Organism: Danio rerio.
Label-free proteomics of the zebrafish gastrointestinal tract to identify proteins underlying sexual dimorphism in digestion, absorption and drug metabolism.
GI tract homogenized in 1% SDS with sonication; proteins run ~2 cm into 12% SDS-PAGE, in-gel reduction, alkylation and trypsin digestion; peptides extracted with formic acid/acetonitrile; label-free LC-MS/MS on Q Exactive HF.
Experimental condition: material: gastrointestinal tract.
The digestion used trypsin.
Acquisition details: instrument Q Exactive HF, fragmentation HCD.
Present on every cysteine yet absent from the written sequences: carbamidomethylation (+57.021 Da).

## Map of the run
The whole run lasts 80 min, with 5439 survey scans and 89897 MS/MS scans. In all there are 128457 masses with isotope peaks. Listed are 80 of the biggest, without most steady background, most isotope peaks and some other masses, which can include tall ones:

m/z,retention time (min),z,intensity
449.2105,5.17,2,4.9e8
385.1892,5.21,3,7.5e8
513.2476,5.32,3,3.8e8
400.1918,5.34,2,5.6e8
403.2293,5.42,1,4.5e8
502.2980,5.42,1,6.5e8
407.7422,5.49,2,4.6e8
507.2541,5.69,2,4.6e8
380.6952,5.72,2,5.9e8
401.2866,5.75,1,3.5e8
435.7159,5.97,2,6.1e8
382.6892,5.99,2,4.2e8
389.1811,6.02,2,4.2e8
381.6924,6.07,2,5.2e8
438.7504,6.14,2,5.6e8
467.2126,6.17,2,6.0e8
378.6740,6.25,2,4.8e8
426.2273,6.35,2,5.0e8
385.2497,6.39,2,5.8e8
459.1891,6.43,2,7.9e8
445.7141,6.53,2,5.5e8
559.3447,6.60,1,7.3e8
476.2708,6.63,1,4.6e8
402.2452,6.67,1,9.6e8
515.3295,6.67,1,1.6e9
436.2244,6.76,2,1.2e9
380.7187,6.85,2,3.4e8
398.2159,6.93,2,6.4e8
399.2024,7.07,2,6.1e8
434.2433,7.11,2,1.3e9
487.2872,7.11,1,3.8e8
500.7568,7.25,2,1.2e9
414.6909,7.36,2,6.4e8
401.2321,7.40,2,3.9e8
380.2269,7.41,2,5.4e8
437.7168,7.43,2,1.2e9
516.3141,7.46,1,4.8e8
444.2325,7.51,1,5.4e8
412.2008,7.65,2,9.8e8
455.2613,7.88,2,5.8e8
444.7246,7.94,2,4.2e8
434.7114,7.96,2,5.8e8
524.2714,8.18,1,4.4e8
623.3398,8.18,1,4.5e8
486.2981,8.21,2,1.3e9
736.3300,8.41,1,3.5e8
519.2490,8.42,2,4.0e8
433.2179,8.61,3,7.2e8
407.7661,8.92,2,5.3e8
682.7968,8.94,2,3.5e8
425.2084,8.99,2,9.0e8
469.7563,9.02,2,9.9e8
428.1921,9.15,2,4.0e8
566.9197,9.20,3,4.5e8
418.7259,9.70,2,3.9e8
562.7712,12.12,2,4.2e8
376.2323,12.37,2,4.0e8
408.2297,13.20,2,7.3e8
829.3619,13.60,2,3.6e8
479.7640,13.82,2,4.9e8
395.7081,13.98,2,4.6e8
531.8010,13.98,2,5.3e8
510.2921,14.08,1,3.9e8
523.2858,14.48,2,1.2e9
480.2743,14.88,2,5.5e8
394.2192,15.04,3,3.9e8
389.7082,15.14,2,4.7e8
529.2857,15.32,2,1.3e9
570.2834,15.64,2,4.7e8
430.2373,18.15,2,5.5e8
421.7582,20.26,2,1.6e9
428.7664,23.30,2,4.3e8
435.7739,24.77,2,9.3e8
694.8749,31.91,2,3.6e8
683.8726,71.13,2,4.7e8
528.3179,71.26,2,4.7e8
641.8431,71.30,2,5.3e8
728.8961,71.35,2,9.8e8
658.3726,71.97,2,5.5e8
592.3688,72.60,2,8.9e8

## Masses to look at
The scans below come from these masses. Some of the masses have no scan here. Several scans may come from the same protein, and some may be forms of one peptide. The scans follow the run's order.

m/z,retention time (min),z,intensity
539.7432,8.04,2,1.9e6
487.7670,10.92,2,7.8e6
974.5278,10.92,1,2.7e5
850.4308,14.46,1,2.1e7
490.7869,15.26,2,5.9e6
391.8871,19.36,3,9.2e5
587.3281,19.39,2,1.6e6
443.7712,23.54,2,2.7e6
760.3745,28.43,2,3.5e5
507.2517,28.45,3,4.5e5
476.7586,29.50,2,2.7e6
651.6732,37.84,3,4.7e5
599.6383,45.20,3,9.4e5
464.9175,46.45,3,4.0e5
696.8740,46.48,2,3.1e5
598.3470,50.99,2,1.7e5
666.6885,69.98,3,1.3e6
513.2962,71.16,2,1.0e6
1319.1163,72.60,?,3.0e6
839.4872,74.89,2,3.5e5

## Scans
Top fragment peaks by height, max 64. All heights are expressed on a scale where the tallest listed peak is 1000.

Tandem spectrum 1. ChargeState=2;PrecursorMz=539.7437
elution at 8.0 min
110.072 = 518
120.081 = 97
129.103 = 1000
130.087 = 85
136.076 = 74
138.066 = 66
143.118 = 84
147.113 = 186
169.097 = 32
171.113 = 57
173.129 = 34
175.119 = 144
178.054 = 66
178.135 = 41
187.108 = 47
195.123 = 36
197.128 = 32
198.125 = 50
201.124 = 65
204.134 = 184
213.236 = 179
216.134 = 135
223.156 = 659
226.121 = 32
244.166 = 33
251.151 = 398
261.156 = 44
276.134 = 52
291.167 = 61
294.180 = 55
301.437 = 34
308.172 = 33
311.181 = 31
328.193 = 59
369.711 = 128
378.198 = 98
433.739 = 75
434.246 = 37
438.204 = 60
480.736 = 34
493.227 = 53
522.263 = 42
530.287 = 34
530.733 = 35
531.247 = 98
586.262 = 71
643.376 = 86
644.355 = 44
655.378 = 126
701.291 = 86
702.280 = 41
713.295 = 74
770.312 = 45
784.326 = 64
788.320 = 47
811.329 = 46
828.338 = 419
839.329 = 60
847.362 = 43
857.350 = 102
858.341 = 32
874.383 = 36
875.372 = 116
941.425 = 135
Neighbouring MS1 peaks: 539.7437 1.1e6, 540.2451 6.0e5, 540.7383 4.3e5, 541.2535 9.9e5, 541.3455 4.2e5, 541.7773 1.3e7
Match: unidentified

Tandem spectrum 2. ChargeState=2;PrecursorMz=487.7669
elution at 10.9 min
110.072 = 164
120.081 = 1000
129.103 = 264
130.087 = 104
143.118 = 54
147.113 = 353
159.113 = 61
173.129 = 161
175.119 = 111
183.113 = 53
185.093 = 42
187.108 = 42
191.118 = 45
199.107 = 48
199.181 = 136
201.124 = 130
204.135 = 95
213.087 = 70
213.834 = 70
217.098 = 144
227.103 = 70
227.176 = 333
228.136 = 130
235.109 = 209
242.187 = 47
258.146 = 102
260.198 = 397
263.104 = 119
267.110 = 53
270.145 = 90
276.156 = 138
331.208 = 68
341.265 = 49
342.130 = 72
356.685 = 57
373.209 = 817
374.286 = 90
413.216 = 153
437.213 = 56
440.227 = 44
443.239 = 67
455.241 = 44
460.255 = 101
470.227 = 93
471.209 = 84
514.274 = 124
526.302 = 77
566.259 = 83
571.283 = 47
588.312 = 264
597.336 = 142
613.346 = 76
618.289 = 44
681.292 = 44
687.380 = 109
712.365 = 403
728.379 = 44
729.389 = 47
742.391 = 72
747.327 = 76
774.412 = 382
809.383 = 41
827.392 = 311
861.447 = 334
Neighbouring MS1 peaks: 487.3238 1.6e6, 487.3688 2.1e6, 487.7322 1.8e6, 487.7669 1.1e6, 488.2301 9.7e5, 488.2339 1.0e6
Match: LSSVQEGVR - 99%
Peak annotations: a2 (173.129); y1 (175.119); b2-H2O (183.113); b2 (201.124); b3-H2O (270.145); y3 (331.208); y4 (460.255); y5-NH3 (571.283); y5 (588.312); y6 (687.380); y7 (774.412); y8 (861.447)

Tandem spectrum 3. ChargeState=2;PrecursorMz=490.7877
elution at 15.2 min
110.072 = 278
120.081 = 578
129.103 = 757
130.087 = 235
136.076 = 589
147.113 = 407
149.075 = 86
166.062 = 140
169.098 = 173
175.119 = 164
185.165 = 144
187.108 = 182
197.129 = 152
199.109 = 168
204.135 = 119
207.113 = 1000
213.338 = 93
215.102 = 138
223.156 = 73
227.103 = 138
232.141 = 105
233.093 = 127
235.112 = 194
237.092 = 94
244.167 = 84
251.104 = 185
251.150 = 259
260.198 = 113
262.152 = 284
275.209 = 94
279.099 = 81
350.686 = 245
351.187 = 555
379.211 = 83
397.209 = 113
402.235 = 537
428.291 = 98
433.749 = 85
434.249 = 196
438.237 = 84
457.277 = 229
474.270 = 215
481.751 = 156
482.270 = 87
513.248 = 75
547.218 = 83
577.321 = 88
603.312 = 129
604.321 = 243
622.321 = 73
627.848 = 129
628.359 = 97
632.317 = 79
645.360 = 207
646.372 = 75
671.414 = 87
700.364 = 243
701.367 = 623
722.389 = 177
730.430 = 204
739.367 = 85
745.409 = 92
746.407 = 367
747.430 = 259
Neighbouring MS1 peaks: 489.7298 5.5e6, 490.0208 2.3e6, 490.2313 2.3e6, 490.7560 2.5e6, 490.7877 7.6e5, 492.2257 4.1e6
Match: LHFHSLVK - 95%
Peak annotations: imm(H) (110.072); imm(F) (120.081); y1-H2O (129.103); y1-NH3 (130.087); y1 (147.113); a2 (223.156); b2 (251.150); y4-H2O (428.291); y7++ (434.249); precursor-NH3++ (482.270); b5 (622.321); y6 (730.430)

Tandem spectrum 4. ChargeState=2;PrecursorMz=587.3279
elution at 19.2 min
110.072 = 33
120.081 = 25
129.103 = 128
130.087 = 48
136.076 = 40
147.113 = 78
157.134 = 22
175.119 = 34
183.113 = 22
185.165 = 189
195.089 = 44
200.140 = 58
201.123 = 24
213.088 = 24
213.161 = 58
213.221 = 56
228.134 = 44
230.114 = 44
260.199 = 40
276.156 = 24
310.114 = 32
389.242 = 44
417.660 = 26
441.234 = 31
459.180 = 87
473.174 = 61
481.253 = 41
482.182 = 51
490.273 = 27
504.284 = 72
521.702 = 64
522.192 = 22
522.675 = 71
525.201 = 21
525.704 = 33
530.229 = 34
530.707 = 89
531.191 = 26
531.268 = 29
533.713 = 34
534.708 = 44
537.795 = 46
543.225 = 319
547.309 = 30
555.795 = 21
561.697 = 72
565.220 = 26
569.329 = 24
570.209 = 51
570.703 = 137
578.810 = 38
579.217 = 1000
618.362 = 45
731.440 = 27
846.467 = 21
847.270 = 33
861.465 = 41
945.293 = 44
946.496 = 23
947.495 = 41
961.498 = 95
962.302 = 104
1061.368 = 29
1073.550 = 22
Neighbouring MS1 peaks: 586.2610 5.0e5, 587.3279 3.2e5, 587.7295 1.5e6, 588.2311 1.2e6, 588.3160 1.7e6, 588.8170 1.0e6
Match: VLDDIKESVR - 90%
Peak annotations: y1 (175.119); a2 (185.165); b2 (213.161); y8++ (481.253); y9++ (537.795); precursor-NH3++ (578.810); y5 (618.362); y6 (731.440); y7 (846.467); y8 (961.498)

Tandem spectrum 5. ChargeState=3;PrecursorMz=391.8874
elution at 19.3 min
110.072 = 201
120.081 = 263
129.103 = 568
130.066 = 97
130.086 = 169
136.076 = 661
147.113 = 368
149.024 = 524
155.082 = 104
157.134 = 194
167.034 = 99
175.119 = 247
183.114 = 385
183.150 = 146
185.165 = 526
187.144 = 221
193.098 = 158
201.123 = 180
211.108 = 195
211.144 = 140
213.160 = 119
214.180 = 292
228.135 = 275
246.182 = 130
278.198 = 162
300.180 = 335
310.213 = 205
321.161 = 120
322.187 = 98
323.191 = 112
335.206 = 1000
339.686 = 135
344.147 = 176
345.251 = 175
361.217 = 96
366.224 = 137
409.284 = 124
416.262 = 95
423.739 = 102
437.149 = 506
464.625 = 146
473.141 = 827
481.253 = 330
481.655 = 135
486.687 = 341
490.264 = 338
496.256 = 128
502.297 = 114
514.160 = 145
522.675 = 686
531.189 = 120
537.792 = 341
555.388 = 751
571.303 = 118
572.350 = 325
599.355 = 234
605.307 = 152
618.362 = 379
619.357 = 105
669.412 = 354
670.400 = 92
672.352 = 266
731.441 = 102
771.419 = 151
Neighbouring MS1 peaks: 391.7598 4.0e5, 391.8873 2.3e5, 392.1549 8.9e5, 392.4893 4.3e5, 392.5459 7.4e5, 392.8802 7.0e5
Same neutral mass as scan 4, at another charge and at about the same time. The peaks in common include that scan's b2, y1, y5, y6, y8++ and y9++.
Match: VLDDIKESVR - 99%
Peak annotations: y1 (175.119); a2 (185.165); b2 (213.160); y3 (361.217); y6++ (366.224); y7++ (423.739); y8++ (481.253); y4 (490.264); y9++ (537.792); y5 (618.362); y6 (731.441)

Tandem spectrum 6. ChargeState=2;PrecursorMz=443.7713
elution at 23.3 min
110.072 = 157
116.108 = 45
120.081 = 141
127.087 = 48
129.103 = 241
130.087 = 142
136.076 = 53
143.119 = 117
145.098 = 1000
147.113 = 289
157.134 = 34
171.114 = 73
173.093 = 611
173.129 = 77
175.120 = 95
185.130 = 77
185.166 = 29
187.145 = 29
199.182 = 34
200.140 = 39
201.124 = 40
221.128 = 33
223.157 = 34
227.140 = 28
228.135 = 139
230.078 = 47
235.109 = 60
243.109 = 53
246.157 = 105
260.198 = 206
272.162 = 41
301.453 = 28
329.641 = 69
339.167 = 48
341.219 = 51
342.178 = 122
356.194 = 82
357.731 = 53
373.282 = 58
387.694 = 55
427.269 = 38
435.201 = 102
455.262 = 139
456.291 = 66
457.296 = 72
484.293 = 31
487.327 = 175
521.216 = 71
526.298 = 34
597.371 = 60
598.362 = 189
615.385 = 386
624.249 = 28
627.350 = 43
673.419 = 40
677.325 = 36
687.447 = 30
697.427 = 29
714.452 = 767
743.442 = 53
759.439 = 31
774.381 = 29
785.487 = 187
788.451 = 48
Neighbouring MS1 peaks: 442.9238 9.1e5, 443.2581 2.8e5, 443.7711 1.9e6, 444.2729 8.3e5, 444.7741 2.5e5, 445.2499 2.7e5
Match: TAVQNLIK - 99%
Peak annotations: y1-H2O (129.103); y1-NH3 (130.087); internal AV-CO (143.119); a2 (145.098); y1 (147.113); internal AV (171.114); b2 (173.093); internal VQ-CO (200.140); internal VQ (228.135); internal QN (243.109); y2 (260.198); b3 (272.162); internal NLI (341.219); internal VQN (342.178); internal QNL (356.194); y6++ (357.731); y3 (373.282); internal VQNL (455.262); y4 (487.327); y5-NH3 (598.362); y5 (615.385); b6 (627.350); y6-NH3 (697.427); y6 (714.452); y7 (785.487)

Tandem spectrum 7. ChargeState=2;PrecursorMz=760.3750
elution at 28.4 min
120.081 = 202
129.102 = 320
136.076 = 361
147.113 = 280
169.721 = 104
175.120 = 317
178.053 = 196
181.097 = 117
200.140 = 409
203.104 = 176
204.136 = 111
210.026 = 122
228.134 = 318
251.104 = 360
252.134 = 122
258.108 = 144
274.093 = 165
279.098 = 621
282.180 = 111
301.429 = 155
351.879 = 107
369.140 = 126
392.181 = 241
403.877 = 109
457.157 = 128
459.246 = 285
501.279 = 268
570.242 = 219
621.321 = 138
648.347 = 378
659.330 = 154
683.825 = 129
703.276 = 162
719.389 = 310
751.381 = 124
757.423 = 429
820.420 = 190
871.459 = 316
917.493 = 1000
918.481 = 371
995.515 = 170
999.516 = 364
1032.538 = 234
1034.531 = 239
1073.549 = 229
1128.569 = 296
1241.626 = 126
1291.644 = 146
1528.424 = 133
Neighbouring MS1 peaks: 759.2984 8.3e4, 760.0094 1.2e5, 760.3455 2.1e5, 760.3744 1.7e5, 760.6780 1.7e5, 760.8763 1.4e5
Match: DYLEQNPEKLDR - 99%
Peak annotations: imm(Y) (136.076); y1 (175.120); a2 (251.104); b2 (279.098); b3 (392.181); y10++ (621.321); precursor-H2O++ (751.381); y6 (757.423); y7 (871.459); y8 (999.516); y9 (1128.569); y10 (1241.626)

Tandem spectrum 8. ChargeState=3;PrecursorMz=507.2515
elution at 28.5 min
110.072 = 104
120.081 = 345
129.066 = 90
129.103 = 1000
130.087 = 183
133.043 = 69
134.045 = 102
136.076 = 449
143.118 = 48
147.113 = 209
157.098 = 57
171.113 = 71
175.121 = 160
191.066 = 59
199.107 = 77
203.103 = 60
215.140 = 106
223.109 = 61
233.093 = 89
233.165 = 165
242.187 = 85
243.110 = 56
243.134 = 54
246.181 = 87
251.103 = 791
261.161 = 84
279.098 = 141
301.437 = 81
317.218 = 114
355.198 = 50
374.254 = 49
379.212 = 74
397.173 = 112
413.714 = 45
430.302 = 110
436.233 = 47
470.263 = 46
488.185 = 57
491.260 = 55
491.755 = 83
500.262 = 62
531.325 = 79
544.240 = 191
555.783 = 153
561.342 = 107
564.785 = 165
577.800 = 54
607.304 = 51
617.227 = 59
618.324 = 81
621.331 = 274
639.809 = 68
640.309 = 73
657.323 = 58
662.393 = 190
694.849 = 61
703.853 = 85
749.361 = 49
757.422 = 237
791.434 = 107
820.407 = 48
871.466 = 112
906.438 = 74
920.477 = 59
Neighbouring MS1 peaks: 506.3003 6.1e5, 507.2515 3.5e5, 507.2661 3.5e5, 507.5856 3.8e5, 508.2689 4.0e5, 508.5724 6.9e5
The same neutral mass as scan 7, in a different charge state and at about the same time. The peaks in common include scan 7's b2, y1, y6, y7 and y10++.
Match: DYLEQNPEKLDR - 99%
Peak annotations: imm(Y) (136.076); y1 (175.121); a2 (251.103); b2 (279.098); internal PEK (355.198); y6++ (379.212); y7++ (436.233); y8-H2O++ (491.260); y8-NH3++ (491.755); y8++ (500.262); y4 (531.325); y9-H2O++ (555.783); y9++ (564.785); y10++ (621.331); y6 (757.422); y7 (871.466)

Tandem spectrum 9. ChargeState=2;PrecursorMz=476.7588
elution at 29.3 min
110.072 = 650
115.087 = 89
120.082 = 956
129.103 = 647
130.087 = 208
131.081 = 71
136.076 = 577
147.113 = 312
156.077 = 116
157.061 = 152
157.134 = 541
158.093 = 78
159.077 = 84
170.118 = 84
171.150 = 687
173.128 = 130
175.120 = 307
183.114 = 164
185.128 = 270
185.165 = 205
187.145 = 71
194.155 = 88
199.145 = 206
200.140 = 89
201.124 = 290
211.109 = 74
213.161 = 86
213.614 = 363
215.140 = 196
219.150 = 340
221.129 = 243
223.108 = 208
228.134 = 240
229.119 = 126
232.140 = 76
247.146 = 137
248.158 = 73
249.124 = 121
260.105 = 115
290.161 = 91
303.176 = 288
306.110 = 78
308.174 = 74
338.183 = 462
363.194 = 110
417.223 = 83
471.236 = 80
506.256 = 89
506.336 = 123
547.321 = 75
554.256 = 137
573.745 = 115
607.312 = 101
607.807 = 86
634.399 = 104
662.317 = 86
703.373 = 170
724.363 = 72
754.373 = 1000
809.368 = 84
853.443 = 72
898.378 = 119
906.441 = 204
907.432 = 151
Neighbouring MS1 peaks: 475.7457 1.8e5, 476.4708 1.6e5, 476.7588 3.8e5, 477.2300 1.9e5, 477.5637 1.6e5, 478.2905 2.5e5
Match: VVSLTDYR - 99%
Peak annotations: imm(Y) (136.076); y1-NH3 (158.093); a2 (171.150); y1 (175.120); b2 (199.145); y2 (338.183); y4 (554.256); y6 (754.373); y7 (853.443)

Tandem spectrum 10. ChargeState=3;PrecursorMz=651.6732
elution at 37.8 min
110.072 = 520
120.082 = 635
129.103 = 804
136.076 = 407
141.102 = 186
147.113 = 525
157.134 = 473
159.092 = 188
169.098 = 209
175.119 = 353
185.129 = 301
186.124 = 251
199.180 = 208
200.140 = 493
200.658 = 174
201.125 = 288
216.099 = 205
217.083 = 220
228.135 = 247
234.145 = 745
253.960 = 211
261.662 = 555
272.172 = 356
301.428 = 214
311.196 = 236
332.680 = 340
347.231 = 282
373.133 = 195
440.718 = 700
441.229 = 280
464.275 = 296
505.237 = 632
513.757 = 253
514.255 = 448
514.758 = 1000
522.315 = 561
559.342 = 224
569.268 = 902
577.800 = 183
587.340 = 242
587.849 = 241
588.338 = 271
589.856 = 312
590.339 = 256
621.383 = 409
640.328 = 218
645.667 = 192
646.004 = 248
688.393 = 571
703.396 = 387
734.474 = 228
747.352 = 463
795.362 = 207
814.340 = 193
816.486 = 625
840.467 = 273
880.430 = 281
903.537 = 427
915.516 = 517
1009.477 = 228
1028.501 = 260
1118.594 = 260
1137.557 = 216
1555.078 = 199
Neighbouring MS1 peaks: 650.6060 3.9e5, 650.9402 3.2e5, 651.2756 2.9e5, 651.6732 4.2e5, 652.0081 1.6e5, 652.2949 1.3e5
Match: RLGHAETDEQLQDIISK - 99%
Peak annotations: imm(H) (110.072); y1-H2O (129.103); y1 (147.113); y2 (234.145); b6++ (332.680); y3 (347.231); internal DEQ (373.133); b8++ (440.718); b4 (464.275); b9++ (505.237); b10++ (569.268); precursor-H2O+++ (645.667); precursor-NH3+++ (646.004); y6 (703.396); b13++ (747.352); y7 (816.486); b8 (880.430); b9 (1009.477)

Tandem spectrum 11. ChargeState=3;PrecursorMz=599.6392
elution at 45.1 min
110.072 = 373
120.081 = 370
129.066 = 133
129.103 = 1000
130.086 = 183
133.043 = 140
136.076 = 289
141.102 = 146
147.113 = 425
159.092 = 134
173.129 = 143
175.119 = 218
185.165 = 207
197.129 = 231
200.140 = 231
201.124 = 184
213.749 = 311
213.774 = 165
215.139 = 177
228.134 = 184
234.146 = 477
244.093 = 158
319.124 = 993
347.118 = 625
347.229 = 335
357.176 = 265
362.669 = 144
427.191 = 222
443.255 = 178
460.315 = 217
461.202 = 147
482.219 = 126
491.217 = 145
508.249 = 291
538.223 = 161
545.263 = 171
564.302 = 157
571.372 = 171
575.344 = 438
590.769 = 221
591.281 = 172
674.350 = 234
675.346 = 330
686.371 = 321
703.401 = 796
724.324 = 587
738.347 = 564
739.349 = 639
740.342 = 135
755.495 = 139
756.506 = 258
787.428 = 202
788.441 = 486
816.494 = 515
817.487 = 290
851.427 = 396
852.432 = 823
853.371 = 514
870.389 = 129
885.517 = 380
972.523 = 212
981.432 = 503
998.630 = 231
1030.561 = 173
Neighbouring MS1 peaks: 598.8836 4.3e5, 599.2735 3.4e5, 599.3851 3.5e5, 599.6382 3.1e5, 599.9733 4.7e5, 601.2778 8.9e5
Against scan 10, this peptide measures about 156.10 Da lighter. Shared peaks include scan 10's y1, y2, y3, y6 and y7. Moved by the same mass, divided by the ion's charge: scan 10's b8 to 724.324 (b7 here), b8++ to 362.669 (b7++ here), b9 to 853.371 (b8 here), b9++ to 427.191 (b8++ here), b10++ to 491.217 (b9++ here).
Match: LGHAETDEQLQDIISK - 99%
Peak annotations: imm(H) (110.072); y1-H2O (129.103); y1-NH3 (130.086); y1 (147.113); y2 (234.146); y3 (347.229); internal LQD (357.176); b7++ (362.669); b8++ (427.191); y4 (460.315); b9-H2O++ (482.219); b9++ (491.217); b5 (508.249); y5 (575.344); b6-H2O (591.281); y6-NH3 (686.371); y6 (703.401); b7 (724.324); y7 (816.494); b8 (853.371); b9 (981.432)

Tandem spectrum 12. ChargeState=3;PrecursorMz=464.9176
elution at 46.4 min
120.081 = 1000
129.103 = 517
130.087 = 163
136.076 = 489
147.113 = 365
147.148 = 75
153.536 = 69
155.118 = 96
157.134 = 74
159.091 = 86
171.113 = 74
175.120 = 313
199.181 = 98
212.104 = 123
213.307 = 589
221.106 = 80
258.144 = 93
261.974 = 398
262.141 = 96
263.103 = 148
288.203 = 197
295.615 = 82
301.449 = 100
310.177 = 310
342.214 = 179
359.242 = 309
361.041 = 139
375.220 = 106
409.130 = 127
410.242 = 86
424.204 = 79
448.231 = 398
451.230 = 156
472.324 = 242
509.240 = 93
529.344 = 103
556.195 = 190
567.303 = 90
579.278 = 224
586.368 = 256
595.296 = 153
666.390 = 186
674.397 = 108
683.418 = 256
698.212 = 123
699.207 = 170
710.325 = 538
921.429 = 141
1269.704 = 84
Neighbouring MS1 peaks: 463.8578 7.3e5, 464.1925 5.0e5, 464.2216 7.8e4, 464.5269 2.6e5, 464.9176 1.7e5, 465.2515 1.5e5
Match: RYQFDPNLAIR - 99%
Peak annotations: imm(F) (120.081); imm(Y) (136.076); y1 (175.120); internal PN (212.104); internal FD (263.103); y2 (288.203); y6++ (342.214); y3 (359.242); b3 (448.231); y4 (472.324); b8-NH3++ (509.240); a4 (567.303); y5 (586.368); b4 (595.296); y6-NH3 (666.390); y6 (683.418); b5 (710.325); b7 (921.429)

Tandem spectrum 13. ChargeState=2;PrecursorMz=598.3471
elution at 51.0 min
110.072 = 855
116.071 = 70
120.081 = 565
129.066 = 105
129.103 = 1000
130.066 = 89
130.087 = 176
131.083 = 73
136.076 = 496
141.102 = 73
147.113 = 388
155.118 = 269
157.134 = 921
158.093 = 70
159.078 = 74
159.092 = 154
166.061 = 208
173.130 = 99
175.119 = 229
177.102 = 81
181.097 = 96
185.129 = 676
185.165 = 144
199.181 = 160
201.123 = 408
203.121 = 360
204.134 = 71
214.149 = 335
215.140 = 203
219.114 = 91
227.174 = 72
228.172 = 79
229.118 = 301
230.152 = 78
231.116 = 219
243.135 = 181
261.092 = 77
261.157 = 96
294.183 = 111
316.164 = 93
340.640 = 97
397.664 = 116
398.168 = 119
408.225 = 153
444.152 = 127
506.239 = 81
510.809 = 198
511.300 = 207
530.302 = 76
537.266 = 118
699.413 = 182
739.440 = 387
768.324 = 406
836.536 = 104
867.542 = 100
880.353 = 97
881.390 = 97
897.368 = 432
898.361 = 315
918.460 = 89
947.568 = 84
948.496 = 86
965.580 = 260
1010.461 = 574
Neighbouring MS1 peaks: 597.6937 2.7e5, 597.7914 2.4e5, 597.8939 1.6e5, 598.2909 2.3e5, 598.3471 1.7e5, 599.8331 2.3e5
Match: VMELLVHLNK - 75%
Peak annotations: imm(H) (110.072); y1-H2O (129.103); y1-NH3 (130.087); y1 (147.113); a2 (203.121); b2 (231.116); y2 (261.157); y4 (511.300); y7 (836.536); y8-H2O (947.568); y8 (965.580)

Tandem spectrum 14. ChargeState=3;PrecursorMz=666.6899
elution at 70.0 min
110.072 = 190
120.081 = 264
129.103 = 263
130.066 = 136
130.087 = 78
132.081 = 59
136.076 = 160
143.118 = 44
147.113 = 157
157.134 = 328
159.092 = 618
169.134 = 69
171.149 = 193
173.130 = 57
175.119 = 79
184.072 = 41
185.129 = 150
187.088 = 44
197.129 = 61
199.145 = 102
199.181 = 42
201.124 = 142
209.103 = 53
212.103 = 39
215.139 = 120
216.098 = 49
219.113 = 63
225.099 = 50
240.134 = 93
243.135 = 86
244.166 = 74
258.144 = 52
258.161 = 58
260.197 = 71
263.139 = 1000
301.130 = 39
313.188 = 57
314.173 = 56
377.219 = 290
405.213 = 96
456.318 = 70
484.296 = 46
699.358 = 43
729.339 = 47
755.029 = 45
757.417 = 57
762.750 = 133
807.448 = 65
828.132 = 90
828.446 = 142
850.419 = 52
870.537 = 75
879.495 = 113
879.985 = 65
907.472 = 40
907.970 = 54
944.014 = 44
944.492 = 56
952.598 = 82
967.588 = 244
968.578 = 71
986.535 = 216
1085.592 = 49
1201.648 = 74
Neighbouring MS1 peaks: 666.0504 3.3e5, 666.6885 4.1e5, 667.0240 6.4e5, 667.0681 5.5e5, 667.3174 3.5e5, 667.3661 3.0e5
Match: AIELWYHVPACTTPVLK - 90%
Peak annotations: imm(H) (110.072); y1-H2O (129.103); y1-NH3 (130.087); imm(Y) (136.076); y1 (147.113); a2 (157.134); imm(W) (159.092); b2 (185.129); y2 (260.197); b3 (314.173); y4 (456.318); y15++ (907.472); y15++ 13C (907.970); y9 (986.535)

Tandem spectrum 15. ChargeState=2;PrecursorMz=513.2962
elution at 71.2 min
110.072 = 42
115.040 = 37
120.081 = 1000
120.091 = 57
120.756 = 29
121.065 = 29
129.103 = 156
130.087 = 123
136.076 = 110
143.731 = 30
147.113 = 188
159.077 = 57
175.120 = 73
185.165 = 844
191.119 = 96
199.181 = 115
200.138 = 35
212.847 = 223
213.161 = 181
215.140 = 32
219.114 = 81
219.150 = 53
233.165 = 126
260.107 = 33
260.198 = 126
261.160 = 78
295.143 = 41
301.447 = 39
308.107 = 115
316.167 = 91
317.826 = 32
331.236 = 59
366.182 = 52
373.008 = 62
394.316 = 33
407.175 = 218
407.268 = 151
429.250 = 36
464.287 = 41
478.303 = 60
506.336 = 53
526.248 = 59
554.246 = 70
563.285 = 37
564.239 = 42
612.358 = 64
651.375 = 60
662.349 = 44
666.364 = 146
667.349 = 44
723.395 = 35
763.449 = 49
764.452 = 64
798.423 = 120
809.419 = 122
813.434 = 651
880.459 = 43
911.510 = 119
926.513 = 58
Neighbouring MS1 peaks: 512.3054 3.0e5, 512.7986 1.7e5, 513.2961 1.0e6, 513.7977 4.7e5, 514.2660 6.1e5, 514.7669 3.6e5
Match: VIFCVFLK - 99%
Peak annotations: imm(F) (120.081); y1-H2O (129.103); y1-NH3 (130.087); y1 (147.113); a2 (185.165); b2 (213.161); internal IF-CO (233.165); internal CV (260.107); y2 (260.198); internal IF (261.160); internal FC (308.107); internal FCV (407.175); y3 (407.268); y4 (506.336); internal FCVF (554.246); y5 (666.364); y6 (813.434); y7 (926.513)

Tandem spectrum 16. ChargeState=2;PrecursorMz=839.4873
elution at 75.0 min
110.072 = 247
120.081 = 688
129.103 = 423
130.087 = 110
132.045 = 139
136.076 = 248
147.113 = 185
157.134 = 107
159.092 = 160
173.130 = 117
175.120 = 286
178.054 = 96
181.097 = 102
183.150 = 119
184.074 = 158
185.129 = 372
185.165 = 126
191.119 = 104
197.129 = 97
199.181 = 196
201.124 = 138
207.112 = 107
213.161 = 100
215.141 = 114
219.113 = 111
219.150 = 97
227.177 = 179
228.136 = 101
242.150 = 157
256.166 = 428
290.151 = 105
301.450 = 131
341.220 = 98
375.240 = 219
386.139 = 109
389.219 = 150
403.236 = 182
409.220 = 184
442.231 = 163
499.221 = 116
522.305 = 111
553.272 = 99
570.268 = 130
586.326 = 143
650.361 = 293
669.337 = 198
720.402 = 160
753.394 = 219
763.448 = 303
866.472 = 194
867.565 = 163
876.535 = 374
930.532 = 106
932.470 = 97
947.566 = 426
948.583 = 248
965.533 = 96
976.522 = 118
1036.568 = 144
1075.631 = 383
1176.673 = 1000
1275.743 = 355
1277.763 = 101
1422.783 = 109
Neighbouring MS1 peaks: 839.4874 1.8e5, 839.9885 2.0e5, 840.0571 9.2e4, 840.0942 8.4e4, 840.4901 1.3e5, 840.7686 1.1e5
Match: LAAFVTQALIQLYAR - 99%
Peak annotations: imm(F) (120.081); imm(Y) (136.076); a2 (157.134); internal VT-CO (173.130); y1 (175.120); b2 (185.129); internal AF-CO (191.119); internal LI-CO (199.181); internal VT (201.124); internal AF (219.113); internal LI (227.177); internal IQ (242.150); b3 (256.166); internal AAF (290.151); a4 (375.240); internal AAFV (389.219); b4 (403.236); y3 (409.220); y4 (522.305); y5 (650.361); y6 (763.448); y7 (876.535); y8-NH3 (930.532); y8 (947.566); y9 (1075.631); y10 (1176.673); y11 (1275.743)

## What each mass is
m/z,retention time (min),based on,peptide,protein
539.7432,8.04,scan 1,unlabelled,-
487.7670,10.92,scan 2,LSSVQEGVR,ecpas
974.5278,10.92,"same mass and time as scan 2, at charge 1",LSSVQEGVR,ecpas
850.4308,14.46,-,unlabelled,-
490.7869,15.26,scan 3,LHFHSLVK,nop56
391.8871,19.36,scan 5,VLDDIKESVR,ecpas
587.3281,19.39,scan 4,VLDDIKESVR,ecpas
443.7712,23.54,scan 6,TAVQNLIK,ecpas
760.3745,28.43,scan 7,DYLEQNPEKLDR,macrod1
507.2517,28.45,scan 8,DYLEQNPEKLDR,macrod1
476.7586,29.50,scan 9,VVSLTDYR,nop56
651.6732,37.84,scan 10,RLGHAETDEQLQDIISK,ecpas
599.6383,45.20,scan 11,LGHAETDEQLQDIISK,ecpas
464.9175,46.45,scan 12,RYQFDPNLAIR,ecpas
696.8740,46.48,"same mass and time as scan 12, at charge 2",RYQFDPNLAIR,ecpas
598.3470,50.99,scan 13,VMELLVHLNK (uncertain),"ecpas, if the peptide is right"
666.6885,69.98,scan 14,AIELWYHVPACTTPVLK,xpo7
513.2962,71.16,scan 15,VIFCVFLK,macrod1
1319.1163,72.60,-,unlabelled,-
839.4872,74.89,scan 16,LAAFVTQALIQLYAR,xpo7

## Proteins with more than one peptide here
- Scans 2, 4, 5, 6, 10, 11 and 12: 6 peptides of Ecm29 proteasome adaptor and scaffold (ecpas, B8A5L1). These scans cover residues 16-32, 41-49, 722-729, 1113-1123 and 1196-1205 of its 1867 residues. Scan 13 may belong here too.
- Scans 3 and 9: 2 peptides of Nucleolar protein 56 (nop56, Q6DRE5). These scans cover residues 128-135 and 272-279 of its 548 residues.
- Scans 7, 8 and 15: 2 peptides of ADP-ribose glycohydrolase MACROD1 (macrod1, F6PBM1). These scans cover residues 284-303 of its 327 residues.
- Scans 14 and 16: 2 peptides of Exportin-7 isoform X1 (xpo7, A0A8M2B208). These scans cover residues 100-114 and 760-776 of its 1090 residues.